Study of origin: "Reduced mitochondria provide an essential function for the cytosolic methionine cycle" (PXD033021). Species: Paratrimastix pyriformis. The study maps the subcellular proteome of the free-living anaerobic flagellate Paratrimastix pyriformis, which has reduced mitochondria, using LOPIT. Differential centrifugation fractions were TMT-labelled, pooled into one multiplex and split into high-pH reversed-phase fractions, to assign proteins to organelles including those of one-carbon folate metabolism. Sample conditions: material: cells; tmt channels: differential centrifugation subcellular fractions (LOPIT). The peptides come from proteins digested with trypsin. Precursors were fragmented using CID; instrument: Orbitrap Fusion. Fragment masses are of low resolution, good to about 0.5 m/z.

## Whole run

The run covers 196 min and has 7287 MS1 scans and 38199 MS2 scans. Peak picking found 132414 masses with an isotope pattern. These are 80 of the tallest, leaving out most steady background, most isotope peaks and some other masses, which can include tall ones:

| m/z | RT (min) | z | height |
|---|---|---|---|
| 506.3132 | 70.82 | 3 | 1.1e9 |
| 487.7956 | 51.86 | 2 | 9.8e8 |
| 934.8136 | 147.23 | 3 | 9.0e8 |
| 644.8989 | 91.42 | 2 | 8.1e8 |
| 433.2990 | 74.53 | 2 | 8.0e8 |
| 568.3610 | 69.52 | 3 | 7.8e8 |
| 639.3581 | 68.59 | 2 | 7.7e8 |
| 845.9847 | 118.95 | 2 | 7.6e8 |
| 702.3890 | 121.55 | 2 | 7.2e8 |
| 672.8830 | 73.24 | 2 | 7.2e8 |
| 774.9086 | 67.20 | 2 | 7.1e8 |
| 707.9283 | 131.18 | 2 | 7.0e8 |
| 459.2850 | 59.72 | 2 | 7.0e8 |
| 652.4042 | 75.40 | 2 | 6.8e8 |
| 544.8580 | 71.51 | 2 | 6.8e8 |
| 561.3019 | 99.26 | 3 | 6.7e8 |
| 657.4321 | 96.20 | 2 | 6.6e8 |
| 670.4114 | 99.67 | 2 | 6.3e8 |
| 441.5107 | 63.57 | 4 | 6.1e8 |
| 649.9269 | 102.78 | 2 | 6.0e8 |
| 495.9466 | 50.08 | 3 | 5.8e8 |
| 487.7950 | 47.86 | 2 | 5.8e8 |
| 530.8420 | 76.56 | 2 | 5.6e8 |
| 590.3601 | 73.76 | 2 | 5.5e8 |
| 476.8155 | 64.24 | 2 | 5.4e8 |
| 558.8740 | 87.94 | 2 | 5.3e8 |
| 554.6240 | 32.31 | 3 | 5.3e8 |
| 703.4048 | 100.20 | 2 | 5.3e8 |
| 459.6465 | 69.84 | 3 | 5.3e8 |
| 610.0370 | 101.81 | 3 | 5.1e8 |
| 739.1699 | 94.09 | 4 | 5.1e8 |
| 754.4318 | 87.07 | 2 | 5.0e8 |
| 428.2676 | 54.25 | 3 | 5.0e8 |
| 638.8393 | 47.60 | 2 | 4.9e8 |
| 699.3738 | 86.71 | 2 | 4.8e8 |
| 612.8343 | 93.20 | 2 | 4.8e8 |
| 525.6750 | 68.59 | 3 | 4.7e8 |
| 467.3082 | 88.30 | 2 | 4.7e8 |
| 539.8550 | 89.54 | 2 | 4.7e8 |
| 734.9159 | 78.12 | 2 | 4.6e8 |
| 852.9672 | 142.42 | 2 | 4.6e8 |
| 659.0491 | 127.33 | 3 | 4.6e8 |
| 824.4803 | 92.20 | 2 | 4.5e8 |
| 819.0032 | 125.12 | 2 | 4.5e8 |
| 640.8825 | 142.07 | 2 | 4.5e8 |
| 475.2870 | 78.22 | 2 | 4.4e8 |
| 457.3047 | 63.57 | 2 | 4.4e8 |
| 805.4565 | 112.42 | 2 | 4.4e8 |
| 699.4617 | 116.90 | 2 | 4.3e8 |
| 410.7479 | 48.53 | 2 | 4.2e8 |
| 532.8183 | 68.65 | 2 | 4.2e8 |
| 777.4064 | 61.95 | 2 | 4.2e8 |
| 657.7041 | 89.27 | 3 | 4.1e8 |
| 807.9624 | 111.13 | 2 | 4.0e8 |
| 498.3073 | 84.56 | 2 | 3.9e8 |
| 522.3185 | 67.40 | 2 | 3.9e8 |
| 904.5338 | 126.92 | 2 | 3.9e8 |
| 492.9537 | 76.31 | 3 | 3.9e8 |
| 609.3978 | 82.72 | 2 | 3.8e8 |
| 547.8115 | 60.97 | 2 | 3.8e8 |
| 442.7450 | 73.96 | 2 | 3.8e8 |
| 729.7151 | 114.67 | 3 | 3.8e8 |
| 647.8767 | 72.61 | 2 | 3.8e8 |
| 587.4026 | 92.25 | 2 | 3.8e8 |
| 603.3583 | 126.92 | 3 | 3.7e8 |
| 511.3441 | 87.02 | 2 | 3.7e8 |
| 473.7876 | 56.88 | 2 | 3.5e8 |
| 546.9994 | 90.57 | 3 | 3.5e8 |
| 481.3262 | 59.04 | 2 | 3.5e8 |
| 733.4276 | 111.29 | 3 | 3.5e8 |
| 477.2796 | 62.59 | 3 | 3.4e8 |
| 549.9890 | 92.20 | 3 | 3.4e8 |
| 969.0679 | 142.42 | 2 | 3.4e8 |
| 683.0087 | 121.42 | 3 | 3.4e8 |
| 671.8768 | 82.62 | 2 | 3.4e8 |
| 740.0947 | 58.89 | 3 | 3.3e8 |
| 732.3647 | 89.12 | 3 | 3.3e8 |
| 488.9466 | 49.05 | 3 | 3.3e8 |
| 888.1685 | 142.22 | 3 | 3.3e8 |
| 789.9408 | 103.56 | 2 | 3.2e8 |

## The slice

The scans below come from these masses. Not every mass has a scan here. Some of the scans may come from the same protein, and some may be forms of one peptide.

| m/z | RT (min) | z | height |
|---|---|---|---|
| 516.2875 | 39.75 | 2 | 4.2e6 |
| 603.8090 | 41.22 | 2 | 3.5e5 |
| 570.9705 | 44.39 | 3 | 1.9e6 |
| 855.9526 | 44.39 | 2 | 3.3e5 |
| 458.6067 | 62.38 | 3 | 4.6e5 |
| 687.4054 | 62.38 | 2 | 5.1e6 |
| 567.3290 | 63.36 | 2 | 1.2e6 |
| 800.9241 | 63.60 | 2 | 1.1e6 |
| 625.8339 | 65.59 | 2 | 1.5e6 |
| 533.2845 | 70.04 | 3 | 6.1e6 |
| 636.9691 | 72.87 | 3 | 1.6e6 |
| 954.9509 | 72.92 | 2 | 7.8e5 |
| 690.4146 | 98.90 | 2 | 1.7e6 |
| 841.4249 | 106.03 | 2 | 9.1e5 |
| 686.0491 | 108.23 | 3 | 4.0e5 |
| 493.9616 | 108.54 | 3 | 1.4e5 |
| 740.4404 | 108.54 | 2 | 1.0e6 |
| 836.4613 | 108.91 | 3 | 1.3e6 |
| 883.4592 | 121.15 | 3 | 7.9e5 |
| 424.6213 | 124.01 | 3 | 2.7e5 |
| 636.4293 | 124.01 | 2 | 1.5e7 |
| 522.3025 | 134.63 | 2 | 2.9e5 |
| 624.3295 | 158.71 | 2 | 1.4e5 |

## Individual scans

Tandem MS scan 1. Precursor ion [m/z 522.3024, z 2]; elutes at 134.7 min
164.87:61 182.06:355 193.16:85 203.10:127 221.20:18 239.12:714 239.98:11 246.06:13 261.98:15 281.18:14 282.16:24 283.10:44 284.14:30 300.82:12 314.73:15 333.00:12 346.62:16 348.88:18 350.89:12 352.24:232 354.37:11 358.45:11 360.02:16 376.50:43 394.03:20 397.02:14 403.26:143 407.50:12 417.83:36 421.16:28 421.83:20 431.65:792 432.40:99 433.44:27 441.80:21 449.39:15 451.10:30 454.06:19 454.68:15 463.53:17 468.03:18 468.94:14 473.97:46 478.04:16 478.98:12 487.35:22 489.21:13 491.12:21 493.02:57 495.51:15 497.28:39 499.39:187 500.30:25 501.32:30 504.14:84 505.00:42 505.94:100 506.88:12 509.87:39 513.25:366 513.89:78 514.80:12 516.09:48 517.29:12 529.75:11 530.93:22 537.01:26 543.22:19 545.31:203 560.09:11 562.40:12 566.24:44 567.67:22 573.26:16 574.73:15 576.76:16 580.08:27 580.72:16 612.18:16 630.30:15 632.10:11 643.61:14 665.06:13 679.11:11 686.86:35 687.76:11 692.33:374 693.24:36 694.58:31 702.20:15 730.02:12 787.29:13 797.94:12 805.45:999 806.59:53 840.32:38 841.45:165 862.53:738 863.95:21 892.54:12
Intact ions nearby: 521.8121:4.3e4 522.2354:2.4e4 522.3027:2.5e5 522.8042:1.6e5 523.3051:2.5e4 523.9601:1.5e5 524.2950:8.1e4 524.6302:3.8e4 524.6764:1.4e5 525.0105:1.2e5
Proposed peptide: (tmt)-TTIFLGY 0.95
Peak annotations: 182.06: y1, 239.12: y2, 352.24: y3, 499.39: y4, 432.40: b2, 545.31: b3, 692.33: b4, 805.45: b5, 862.53: b6, 513.25: parent-H2O++, 433.44: b2 iso1, 500.30: y4 iso1, 693.24: b4 iso1, 806.59: b5 iso1

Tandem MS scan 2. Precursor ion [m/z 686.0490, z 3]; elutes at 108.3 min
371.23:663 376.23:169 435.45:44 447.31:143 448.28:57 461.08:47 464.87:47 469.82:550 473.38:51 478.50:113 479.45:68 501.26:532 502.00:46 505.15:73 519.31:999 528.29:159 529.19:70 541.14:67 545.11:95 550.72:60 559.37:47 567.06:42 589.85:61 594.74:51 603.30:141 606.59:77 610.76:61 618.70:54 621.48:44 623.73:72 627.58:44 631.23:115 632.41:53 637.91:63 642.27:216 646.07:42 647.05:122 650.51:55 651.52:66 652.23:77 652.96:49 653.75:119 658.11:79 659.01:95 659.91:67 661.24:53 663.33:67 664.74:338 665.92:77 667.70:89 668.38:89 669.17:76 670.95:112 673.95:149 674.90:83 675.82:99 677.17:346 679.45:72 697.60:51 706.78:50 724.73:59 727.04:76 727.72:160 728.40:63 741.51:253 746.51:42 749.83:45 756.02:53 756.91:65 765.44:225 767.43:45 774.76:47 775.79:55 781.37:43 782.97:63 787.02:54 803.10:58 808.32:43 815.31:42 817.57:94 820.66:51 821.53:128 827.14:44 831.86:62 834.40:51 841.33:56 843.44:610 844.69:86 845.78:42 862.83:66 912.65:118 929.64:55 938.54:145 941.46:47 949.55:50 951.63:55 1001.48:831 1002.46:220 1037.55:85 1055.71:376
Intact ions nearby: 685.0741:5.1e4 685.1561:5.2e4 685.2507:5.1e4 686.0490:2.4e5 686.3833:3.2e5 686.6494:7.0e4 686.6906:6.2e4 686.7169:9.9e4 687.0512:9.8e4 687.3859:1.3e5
Proposed peptide: (tmt)-EAVLVQSVPM(ox)TDGIPVR 0.99
Peak annotations: 371.23: y3, 1001.48: y9, 741.51: b5, 1055.71: b8, 528.29: b8++, 843.44: b14++, 938.54: b7-H2O, 519.31: b8-H2O++, 501.26: y9++ or a3, 1002.46: y9 iso1

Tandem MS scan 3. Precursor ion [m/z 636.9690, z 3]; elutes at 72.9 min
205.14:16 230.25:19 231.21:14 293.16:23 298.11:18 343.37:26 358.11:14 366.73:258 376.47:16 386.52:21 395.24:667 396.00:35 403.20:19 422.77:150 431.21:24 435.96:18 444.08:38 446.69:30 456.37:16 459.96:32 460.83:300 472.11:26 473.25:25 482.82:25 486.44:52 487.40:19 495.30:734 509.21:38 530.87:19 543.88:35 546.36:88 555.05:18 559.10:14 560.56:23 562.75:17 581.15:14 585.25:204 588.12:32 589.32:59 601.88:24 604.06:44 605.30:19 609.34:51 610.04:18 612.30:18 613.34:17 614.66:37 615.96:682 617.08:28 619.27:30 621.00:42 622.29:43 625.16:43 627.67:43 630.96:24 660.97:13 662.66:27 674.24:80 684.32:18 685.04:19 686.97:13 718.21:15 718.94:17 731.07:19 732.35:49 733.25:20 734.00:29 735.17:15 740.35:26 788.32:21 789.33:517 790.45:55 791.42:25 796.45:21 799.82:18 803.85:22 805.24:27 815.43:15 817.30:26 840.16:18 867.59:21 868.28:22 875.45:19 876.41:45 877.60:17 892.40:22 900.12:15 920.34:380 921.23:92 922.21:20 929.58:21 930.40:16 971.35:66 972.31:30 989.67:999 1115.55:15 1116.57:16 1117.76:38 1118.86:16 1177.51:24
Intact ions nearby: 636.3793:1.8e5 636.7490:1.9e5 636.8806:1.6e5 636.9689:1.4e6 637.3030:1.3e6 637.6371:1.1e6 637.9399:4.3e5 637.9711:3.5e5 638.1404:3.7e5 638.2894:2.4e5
Proposed peptide: (tmt)-GQGLM(ox)GMPSMQDQQR 0.99
Peak annotations: 431.21: y3, 546.36: y4, 674.24: y5, 805.24: y6, 892.40: y7, 446.69: y7++, 495.30: y8++, 1177.51: y10, 589.32: y10++, 662.66: y11++, 472.11: b3, 585.25: b4, 732.35: b5, 366.73: b5++, 789.33: b6, 395.24: b6++, 920.34: b7, 460.83: b7++, 509.21: b8++, 971.35: y8-H2O, 733.25: b5 iso1, 790.45: b6 iso1, 921.23: b7 iso1

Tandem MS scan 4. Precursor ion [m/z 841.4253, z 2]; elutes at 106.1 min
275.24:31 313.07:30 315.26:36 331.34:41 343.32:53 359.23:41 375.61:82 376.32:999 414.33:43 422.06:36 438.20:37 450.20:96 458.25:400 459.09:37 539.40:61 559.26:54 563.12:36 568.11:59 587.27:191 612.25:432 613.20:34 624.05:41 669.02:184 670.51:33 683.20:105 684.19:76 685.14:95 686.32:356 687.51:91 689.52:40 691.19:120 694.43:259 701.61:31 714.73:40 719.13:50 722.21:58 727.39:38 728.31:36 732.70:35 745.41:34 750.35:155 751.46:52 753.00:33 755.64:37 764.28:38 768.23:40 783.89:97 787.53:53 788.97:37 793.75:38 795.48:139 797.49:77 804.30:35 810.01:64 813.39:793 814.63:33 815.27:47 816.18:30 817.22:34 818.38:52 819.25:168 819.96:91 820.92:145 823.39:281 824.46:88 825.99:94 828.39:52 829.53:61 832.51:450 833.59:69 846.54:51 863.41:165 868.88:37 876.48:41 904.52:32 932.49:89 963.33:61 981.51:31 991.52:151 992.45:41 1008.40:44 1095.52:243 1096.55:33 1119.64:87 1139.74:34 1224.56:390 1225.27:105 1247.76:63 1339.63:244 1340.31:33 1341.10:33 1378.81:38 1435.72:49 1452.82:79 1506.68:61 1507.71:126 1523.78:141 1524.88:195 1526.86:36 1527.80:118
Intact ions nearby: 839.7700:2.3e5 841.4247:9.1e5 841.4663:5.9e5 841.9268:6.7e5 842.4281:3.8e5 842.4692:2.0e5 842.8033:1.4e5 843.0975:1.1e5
Proposed peptide: (tmt)-LDEYLQQQMER 0.99
Peak annotations: 563.12: y4, 691.19: y5, 819.25: y6, 932.49: y7, 1095.52: y8, 1224.56: y9, 1339.63: y10, 343.32: b1, 458.25: b2, 587.27: b3, 750.35: b4, 863.41: b5, 991.52: b6, 1119.64: b7, 1247.76: b8, 1507.71: b10, 315.26: a1, 559.26: a3, 832.51: parent-H2O++, 459.09: b2 iso1, 751.46: b4 iso1, 992.45: b6 iso1, 1096.55: y8 iso1

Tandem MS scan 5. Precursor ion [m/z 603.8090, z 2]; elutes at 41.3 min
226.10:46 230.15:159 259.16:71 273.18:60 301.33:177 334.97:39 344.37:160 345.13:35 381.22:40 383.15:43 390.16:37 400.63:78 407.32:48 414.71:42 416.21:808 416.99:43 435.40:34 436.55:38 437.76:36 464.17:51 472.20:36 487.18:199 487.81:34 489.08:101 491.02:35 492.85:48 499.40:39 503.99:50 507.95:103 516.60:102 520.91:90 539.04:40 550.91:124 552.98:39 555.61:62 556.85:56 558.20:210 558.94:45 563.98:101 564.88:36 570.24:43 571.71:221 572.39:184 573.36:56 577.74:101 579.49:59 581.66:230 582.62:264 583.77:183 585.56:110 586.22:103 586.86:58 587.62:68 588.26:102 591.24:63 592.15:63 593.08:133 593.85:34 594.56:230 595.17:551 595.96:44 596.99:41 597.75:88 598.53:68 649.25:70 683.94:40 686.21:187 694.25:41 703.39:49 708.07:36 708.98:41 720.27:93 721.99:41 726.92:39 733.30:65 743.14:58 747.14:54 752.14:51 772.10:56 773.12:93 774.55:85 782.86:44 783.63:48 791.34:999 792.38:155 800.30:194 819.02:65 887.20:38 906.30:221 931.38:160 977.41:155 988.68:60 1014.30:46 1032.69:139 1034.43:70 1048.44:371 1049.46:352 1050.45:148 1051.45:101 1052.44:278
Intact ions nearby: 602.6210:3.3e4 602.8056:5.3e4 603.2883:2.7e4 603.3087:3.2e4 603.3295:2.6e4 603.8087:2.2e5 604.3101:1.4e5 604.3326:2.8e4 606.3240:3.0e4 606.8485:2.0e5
Proposed peptide: (tmt)-ADAAQNMTR 0.99
Peak annotations: 649.25: y5, 720.27: y6, 791.34: y7, 906.30: y8, 416.21: b2, 487.18: b3, 558.20: b4, 686.21: b5, 800.30: b6, 931.38: b7, 273.18: a1, 595.17: parent-H2O++, 792.38: y7 iso1

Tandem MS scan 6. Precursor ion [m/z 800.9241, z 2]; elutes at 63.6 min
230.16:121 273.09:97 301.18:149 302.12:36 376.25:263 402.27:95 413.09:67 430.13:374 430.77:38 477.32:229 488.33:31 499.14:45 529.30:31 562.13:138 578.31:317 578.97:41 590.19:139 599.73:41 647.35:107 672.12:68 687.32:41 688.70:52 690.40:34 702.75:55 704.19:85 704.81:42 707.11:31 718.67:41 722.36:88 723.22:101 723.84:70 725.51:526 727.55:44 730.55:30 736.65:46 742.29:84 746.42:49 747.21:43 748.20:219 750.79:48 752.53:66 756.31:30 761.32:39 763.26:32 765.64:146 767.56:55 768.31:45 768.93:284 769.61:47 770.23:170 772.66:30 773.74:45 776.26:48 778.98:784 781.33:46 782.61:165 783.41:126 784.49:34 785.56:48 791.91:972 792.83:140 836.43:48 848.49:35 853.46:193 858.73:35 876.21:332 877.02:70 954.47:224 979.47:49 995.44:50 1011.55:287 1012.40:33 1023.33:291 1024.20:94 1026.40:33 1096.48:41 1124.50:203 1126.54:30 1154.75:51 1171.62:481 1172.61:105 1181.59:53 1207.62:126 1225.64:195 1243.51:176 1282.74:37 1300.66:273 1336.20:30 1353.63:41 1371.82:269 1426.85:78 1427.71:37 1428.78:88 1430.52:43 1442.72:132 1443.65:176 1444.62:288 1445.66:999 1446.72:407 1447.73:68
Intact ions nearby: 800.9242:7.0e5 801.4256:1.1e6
Proposed peptide: (tmt)-AEC(cam)GTQFTTK(tmt) 0.99
Peak annotations: 376.25: y1, 477.32: y2, 578.31: y3, 725.51: y4, 853.46: y5, 954.47: y6, 1011.55: y7, 1171.62: y8, 1300.66: y9, 301.18: b1, 430.13: b2, 590.19: b3, 647.35: b4, 748.20: b5, 876.21: b6, 1023.33: b7, 1124.50: b8, 1225.64: b9, 836.43: y5-NH3, 1282.74: y9-H2O, 1207.62: b9-H2O, 273.09: a1, 402.27: a2, 562.13: a3, 995.44: a7, 1096.48: a8, 791.91: parent-H2O++, 877.02: b6 iso1, 1012.40: y7 iso1, 1024.20: b7 iso1, 1172.61: y8 iso1

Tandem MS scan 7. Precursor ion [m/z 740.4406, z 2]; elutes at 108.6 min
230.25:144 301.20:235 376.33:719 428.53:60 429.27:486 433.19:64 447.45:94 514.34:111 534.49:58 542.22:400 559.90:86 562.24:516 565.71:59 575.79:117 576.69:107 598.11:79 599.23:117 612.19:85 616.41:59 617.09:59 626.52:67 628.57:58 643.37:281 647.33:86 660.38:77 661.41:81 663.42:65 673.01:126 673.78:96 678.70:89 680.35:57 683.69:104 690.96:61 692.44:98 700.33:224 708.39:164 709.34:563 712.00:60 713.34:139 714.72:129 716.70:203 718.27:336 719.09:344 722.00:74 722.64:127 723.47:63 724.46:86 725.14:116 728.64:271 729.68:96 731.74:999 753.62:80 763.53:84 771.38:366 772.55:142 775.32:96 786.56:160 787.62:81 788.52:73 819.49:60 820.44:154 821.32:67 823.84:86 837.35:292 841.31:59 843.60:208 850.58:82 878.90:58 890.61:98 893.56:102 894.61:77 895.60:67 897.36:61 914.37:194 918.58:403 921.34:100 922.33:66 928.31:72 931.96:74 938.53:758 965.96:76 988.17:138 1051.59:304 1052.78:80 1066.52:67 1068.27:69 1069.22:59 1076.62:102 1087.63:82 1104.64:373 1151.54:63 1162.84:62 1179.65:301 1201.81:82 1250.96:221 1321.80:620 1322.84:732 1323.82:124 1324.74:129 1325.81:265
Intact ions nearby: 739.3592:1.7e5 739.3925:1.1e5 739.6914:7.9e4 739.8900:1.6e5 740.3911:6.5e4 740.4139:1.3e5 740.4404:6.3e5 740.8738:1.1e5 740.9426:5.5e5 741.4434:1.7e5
Proposed peptide: (tmt)-AQLTQFWK(tmt) 0.99
Peak annotations: 376.33: y1, 562.24: y2, 709.34: y3, 837.35: y4, 938.53: y5, 1051.59: y6, 1179.65: y7, 301.20: b1, 429.27: b2, 542.22: b3, 643.37: b4, 771.38: b5, 918.58: b6, 1104.64: b7, 692.44: y3-NH3, 819.49: y4-H2O, 820.44: y4-NH3, 626.52: b4-NH3, 753.62: b5-H2O, 1087.63: b7-NH3, 514.34: a3, 731.74: parent-H2O++, 772.55: b5 iso1, 821.32: y4-NH3 iso1, 1052.78: y6 iso1

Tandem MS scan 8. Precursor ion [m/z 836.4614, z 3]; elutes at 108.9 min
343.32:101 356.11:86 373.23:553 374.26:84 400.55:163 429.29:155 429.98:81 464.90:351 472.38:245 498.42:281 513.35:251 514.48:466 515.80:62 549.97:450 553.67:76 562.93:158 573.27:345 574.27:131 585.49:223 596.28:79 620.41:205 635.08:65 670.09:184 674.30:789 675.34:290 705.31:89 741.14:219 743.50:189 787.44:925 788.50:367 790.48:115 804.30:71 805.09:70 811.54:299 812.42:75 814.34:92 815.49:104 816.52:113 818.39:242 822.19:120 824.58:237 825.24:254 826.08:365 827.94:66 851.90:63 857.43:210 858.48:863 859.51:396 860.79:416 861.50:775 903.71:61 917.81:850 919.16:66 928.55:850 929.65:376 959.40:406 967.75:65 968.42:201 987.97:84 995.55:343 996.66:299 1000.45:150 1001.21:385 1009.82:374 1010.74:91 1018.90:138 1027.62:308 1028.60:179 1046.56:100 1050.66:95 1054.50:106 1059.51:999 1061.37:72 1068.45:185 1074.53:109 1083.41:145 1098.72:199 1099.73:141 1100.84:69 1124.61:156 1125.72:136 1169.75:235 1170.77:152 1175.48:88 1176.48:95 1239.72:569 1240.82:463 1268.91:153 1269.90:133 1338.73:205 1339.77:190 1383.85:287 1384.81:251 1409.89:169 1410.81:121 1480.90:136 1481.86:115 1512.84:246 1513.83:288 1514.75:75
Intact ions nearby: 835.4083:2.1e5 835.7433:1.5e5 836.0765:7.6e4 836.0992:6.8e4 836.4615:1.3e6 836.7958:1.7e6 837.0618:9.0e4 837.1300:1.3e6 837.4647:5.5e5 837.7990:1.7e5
Proposed peptide: (tmt)-LGITEGGAVAAVDEHALTTVPTR 0.99
Peak annotations: 373.23: y3, 472.38: y4, 573.27: y5, 674.30: y6, 787.44: y7, 858.48: y8, 429.98: y8++, 995.55: y9, 498.42: y9++, 1124.61: y10, 562.93: y10++, 1239.72: y11, 620.41: y11++, 1338.73: y12, 670.09: y12++, 705.31: y13++, 1480.90: y14, 741.14: y14++, 790.48: y15++, 826.08: y16++, 1054.50: y21++, 343.32: b1, 513.35: b3, 743.50: b5, 857.43: b7, 928.55: b8, 1027.62: b9, 1098.72: b10, 1169.75: b11, 585.49: b11++, 635.08: b12++, 1383.85: b13, 1512.84: b14, 860.79: b16++, 917.81: b17++, 596.28: b4-H2O, 816.52: b15-H2O++, 851.90: b16-H2O++, 374.26: y3 iso1, 574.27: y5 iso1, 675.34: y6 iso1, 788.50: y7 iso1, 859.51: y8 iso1, 929.65: b8 iso1, 1028.60: b9 iso1, 1099.73: b10 iso1, 1125.72: y10 iso1, 1170.77: b11 iso1, 1240.82: y11 iso1, 1339.77: y12 iso1, 1384.81: b13 iso1, 1481.86: y14 iso1, 1513.83: b14 iso1

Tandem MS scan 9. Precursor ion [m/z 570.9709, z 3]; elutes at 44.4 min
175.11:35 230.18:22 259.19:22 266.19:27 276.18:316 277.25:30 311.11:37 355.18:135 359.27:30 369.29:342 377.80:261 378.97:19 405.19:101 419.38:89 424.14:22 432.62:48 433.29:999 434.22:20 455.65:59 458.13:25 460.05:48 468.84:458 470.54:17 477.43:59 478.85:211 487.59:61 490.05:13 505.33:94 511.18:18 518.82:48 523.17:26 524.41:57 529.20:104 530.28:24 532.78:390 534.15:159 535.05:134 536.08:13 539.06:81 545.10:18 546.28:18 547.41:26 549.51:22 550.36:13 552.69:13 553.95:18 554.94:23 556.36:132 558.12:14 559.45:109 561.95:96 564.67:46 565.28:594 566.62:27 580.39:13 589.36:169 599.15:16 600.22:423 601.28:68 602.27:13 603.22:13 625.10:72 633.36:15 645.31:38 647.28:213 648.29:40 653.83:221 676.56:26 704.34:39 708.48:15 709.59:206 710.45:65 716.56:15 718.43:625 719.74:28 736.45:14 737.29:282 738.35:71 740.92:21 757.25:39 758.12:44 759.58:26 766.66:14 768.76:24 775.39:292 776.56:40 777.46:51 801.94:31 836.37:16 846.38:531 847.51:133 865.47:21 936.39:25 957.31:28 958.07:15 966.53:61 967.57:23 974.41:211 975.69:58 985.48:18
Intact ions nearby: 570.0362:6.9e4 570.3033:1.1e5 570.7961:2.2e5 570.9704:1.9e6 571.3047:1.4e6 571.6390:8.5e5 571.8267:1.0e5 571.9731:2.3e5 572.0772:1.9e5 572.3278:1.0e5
Proposed peptide: (tmt)-EVAAHQAQLEETR 0.99
Peak annotations: 175.11: y1, 276.18: y2, 405.19: y3, 534.15: y4, 647.28: y5, 775.39: y6, 846.38: y7, 974.41: y8, 556.36: y9++, 359.27: b1, 458.13: b2, 529.20: b3, 600.22: b4, 737.29: b5, 369.29: b5++, 865.47: b6, 433.29: b6++, 936.39: b7, 468.84: b7++, 532.78: b8++, 589.36: b9++, 653.83: b10++, 718.43: b11++, 478.85: y8-H2O++, 565.28: parent-H2O+++, 530.28: b3 iso1, 601.28: b4 iso1, 648.29: y5 iso1, 738.35: b5 iso1, 776.56: y6 iso1, 847.51: y7 iso1

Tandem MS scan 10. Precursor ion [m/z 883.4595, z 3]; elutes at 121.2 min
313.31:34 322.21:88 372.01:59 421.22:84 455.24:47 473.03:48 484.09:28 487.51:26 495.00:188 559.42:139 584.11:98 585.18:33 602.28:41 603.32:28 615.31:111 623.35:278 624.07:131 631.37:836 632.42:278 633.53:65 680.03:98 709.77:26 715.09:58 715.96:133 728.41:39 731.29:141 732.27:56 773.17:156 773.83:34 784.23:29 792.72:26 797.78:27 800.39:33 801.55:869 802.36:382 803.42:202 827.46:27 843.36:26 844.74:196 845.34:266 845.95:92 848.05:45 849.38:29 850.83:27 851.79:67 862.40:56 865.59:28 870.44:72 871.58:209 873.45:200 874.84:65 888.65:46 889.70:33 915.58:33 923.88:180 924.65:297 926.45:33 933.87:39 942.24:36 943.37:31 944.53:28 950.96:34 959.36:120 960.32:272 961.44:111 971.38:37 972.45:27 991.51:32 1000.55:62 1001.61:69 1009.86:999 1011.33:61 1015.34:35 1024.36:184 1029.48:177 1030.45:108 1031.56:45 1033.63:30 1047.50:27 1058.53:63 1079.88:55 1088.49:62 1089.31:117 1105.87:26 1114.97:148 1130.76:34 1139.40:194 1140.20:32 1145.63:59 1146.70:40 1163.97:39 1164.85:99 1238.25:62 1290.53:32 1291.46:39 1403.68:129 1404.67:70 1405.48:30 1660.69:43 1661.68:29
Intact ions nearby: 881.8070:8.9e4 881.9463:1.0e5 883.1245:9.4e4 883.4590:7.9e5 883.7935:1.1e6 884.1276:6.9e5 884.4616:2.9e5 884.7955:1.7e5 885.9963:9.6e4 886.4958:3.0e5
Proposed peptide: (ac)-SEITEEAASSGDAIQEK(tmt)PIVFR 0.99
Peak annotations: 322.21: y2, 421.22: y3, 631.37: y5, 495.00: y6++, 559.42: y7++, 623.35: y8++, 680.03: y9++, 773.17: y11++, 801.55: y12++, 844.74: y13++, 888.65: y14++, 923.88: y15++, 959.36: y16++, 1024.36: y17++, 1088.49: y18++, 1139.40: y19++, 602.28: b5, 731.29: b6, 873.45: b8, 960.32: b9, 1047.50: b10, 1290.53: b13, 1403.68: b14, 1660.69: b16, 1009.86: b17++, 1114.97: b19++, 455.24: b4-H2O, 1029.48: b10-H2O, 632.42: y5 iso1, 732.27: b6 iso1, 961.44: b9 iso1, 1030.45: b10-H2O iso1, 1404.67: b14 iso1, 1661.68: b16 iso1

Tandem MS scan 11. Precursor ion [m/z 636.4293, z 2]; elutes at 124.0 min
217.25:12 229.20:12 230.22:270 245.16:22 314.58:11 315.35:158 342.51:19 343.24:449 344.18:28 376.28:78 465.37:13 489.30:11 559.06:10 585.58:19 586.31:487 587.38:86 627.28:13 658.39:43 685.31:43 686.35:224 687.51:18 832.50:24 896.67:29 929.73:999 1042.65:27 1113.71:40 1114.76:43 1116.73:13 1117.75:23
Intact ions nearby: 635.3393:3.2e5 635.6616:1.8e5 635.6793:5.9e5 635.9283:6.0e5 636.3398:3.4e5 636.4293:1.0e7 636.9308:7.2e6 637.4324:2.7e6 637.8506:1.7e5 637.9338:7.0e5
Proposed peptide: (tmt)-LPFVPIK(tmt) 0.99
Peak annotations: 376.28: y1, 489.30: y2, 586.31: y3, 685.31: y4, 832.50: y5, 929.73: y6, 343.24: b1, 686.35: b4, 896.67: b6, 315.35: a1, 658.39: a4, 687.51: b4 iso1

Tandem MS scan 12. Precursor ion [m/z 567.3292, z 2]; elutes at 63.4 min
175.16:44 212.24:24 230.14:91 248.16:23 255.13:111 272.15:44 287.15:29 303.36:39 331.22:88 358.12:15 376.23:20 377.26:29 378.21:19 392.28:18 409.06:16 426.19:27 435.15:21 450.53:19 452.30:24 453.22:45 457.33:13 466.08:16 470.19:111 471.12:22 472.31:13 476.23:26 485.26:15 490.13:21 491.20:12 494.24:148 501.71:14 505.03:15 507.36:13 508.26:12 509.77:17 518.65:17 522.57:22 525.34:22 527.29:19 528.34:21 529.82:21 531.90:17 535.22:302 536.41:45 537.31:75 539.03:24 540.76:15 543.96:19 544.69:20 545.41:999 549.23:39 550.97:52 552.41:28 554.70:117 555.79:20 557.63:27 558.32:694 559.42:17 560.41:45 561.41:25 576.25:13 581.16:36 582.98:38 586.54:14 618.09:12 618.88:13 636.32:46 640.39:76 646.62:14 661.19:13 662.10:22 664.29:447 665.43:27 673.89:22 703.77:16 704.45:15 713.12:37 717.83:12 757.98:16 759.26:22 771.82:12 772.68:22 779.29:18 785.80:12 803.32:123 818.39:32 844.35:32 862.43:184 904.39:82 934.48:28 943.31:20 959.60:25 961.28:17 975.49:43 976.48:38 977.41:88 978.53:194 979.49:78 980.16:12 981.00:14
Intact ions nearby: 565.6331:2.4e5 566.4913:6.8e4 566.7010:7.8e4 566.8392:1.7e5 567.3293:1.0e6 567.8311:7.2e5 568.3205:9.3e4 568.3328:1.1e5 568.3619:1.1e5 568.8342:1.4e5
Proposed peptide: (tmt)-TYAVPTPR 0.60; else none of these 0.40
Peak annotations: 175.16: y1, 272.15: y2, 470.19: y4, 640.39: y6, 803.32: y7, 331.22: b1, 494.24: b2, 664.29: b4, 862.43: b6, 959.60: b7, 255.13: y2-NH3, 452.30: y4-H2O, 453.22: y4-NH3, 476.23: b2-H2O, 844.35: b6-H2O, 537.31: a3, 636.32: a4, 558.32: parent-H2O++, 471.12: y4 iso1, 665.43: b4 iso1

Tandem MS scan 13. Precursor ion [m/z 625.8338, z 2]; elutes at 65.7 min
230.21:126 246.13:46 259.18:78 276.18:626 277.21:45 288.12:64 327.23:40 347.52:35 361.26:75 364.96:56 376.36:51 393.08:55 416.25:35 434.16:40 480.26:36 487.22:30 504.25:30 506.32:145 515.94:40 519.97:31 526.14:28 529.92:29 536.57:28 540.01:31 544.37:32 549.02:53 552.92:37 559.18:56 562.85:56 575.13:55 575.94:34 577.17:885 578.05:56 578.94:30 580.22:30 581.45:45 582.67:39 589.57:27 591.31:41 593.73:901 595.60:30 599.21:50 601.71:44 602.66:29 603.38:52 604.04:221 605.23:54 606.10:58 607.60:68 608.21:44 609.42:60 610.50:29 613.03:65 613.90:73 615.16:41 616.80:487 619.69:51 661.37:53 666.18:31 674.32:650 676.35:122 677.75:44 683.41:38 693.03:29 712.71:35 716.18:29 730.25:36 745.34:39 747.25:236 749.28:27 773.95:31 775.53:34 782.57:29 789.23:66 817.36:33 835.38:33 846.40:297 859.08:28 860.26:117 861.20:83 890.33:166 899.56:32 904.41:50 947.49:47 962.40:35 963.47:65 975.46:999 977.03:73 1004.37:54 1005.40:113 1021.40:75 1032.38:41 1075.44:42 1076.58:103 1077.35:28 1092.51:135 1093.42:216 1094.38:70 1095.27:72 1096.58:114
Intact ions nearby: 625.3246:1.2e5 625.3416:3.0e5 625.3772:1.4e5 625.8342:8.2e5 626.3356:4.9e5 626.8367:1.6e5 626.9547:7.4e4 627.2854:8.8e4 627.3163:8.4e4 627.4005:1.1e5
Proposed peptide: (tmt)-MTDVAVETR 0.99
Peak annotations: 276.18: y2, 504.25: y4, 674.32: y6, 890.33: y8, 361.26: b1, 577.17: b3, 676.35: b4, 747.25: b5, 846.40: b6, 975.46: b7, 1076.58: b8, 559.18: b3-H2O, 434.16: a2, 616.80: parent-H2O++, 578.05: b3 iso1

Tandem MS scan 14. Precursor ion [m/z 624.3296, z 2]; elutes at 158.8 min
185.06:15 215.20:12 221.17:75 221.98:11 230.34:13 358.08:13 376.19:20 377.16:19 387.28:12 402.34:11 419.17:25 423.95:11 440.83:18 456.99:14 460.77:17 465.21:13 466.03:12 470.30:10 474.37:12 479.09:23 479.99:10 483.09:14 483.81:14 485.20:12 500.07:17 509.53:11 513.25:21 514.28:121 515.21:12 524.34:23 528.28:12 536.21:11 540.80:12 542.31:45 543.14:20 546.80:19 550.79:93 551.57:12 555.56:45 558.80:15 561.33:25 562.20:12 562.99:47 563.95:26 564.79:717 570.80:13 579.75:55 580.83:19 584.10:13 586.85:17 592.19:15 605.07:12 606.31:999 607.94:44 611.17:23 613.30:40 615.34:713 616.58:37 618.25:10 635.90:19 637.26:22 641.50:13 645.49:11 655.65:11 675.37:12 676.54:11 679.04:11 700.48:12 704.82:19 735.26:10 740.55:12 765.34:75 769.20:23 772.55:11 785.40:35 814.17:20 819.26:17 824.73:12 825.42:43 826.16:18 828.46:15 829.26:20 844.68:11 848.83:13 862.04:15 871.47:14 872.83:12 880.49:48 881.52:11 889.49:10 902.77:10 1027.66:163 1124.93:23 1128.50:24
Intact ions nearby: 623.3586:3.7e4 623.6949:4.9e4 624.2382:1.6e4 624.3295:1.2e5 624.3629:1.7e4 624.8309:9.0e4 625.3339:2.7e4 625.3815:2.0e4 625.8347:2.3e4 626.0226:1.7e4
Proposed peptide: (tmt)-FFLQDFTT 0.85; else none of these 0.15
Peak annotations: 221.17: y2, 611.17: y5, 524.34: b2, 637.26: b3, 765.34: b4, 880.49: b5, 1027.66: b6, 1128.50: b7, 615.34: parent-H2O++, 881.52: b5 iso1

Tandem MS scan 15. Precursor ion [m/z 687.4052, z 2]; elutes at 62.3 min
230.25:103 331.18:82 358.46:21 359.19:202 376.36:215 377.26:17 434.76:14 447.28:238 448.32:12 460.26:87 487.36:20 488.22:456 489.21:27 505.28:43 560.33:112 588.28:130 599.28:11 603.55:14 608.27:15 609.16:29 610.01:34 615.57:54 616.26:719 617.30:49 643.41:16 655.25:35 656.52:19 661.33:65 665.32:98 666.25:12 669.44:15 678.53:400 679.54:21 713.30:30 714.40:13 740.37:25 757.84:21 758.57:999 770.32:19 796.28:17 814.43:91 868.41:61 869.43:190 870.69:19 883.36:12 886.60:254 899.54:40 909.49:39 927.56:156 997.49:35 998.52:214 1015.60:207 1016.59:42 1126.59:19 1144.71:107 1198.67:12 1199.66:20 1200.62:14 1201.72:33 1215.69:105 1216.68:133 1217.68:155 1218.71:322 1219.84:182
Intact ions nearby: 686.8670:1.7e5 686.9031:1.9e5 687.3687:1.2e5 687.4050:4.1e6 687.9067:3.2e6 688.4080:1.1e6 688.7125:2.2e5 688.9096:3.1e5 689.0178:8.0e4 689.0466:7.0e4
Proposed peptide: (tmt)-EEQPTLAK(tmt) 0.99
Peak annotations: 376.36: y1, 447.28: y2, 560.33: y3, 661.33: y4, 758.57: y5, 886.60: y6, 1015.60: y7, 359.19: b1, 488.22: b2, 616.26: b3, 713.30: b4, 814.43: b5, 927.56: b6, 998.52: b7, 740.37: y5-H2O, 868.41: y6-H2O, 869.43: y6-NH3, 997.49: y7-H2O, 599.28: b3-NH3, 909.49: b6-H2O, 331.18: a1, 460.26: a2, 588.28: a3, 899.54: a6, 678.53: parent-H2O++, 377.26: y1 iso1, 448.32: y2 iso1, 489.21: b2 iso1, 617.30: b3 iso1, 714.40: b4 iso1, 1016.59: y7 iso1

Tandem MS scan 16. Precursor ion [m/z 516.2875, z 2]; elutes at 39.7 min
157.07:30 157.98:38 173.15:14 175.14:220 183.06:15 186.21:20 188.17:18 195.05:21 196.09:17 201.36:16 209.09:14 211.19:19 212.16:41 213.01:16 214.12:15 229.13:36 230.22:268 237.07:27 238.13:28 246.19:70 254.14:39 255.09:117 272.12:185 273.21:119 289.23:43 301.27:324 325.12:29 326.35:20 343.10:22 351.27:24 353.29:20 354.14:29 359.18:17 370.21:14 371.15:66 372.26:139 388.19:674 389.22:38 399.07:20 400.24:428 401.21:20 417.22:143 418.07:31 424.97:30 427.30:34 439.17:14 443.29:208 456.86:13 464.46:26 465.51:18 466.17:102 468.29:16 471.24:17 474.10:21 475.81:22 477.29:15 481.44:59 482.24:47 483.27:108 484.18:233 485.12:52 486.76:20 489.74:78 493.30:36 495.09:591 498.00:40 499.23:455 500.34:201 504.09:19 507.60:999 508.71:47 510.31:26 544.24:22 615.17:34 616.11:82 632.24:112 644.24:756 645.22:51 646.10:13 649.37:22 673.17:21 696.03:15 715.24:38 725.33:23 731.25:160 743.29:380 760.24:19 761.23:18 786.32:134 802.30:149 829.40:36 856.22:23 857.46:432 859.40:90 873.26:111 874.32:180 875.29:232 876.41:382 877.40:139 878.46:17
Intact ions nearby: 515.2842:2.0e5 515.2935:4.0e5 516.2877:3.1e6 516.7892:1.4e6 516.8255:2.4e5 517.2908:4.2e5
Proposed peptide: (tmt)-AVDEVNR 0.60; else none of these 0.40
Peak annotations: 175.14: y1, 289.23: y2, 388.19: y3, 632.24: y5, 731.25: y6, 301.27: b1, 400.24: b2, 644.24: b4, 743.29: b5, 857.46: b6, 157.07: y1-H2O, 272.12: y2-NH3, 371.15: y3-NH3, 725.33: b5-H2O, 372.26: a2, 507.60: parent-H2O++, 389.22: y3 iso1, 401.21: b2 iso1, 645.22: b4 iso1

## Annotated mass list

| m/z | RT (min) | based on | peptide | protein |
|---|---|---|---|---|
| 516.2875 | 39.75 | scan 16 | (tmt)-AVDEVNR (uncertain) | Deoxyhypusine synthase (A0ABQ8UEW5), if the peptide is right |
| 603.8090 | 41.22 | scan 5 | (tmt)-ADAAQNMTR | TmcB/TmcC TPR repeats domain-containing protein (A0ABQ8UZF1) |
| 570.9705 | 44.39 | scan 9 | (tmt)-EVAAHQAQLEETR | Trichohyalin-plectin-homology domain-containing protein (A0ABQ8USV3) |
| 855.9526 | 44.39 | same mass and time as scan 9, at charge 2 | (tmt)-EVAAHQAQLEETR | Trichohyalin-plectin-homology domain-containing protein (A0ABQ8USV3) |
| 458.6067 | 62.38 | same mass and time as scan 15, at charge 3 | (tmt)-EEQPTLAK(tmt) | Deoxyhypusine synthase (A0ABQ8UEW5) |
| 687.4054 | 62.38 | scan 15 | (tmt)-EEQPTLAK(tmt) | Deoxyhypusine synthase (A0ABQ8UEW5) |
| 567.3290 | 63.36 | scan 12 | (tmt)-TYAVPTPR (uncertain) | ABC transporter F family member 1 (A0ABQ8UQK7), if the peptide is right |
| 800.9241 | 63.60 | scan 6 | (tmt)-AEC(cam)GTQFTTK(tmt) | ABC transporter F family member 1 (A0ABQ8UQK7) |
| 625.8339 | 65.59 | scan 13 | (tmt)-MTDVAVETR | TmcB/TmcC TPR repeats domain-containing protein (A0ABQ8UZF1) |
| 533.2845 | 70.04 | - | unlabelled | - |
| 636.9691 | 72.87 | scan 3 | (tmt)-GQGLM(ox)GMPSMQDQQR | Calcium load-activated calcium channel (A0ABQ8UKJ5) |
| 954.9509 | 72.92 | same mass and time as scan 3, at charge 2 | (tmt)-GQGLM(ox)GMPSMQDQQR | Calcium load-activated calcium channel (A0ABQ8UKJ5) |
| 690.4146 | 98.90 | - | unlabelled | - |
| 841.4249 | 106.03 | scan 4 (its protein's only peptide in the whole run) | (tmt)-LDEYLQQQMER | Syntaxin 18 (A0ABQ8UAE3) (rests on one peptide) |
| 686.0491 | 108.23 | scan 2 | (tmt)-EAVLVQSVPM(ox)TDGIPVR | Deoxyhypusine synthase (A0ABQ8UEW5) |
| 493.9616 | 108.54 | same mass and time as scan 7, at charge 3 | (tmt)-AQLTQFWK(tmt) | TmcB/TmcC TPR repeats domain-containing protein (A0ABQ8UZF1) |
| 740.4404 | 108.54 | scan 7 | (tmt)-AQLTQFWK(tmt) | TmcB/TmcC TPR repeats domain-containing protein (A0ABQ8UZF1) |
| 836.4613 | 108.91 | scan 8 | (tmt)-LGITEGGAVAAVDEHALTTVPTR | TmcB/TmcC TPR repeats domain-containing protein (A0ABQ8UZF1) |
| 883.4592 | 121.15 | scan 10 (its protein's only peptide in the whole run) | (ac)-SEITEEAASSGDAIQEK(tmt)PIVFR | Cwf18 pre-mRNA splicing factor (A0ABQ8UQ91) (rests on one peptide) |
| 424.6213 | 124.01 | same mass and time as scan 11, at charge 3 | (tmt)-LPFVPIK(tmt) | Calcium load-activated calcium channel (A0ABQ8UKJ5) |
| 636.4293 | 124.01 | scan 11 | (tmt)-LPFVPIK(tmt) | Calcium load-activated calcium channel (A0ABQ8UKJ5) |
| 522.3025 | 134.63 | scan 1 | (tmt)-TTIFLGY | Deoxyhypusine synthase (A0ABQ8UEW5) |
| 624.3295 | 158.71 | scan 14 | (tmt)-FFLQDFTT | TmcB/TmcC TPR repeats domain-containing protein (A0ABQ8UZF1) |

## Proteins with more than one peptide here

- Scans 1, 2 and 15: 3 peptides of Deoxyhypusine synthase (PAPYR_7741, A0ABQ8UEW5). These scans cover residues 9-33 and 99-105 of its 366 residues. Scan 16 may belong here too.
- Scans 3 and 11: 2 peptides of Calcium load-activated calcium channel (PAPYR_5230, A0ABQ8UKJ5). These scans cover residues 114-120 and 166-180 of its 180 residues.
- Scans 5, 7, 8, 13 and 14: 5 peptides of TmcB/TmcC TPR repeats domain-containing protein (PAPYR_1365, A0ABQ8UZF1). These scans cover residues 365-372, 657-664, 823-845, 1199-1207 and 1599-1607 of its 1833 residues.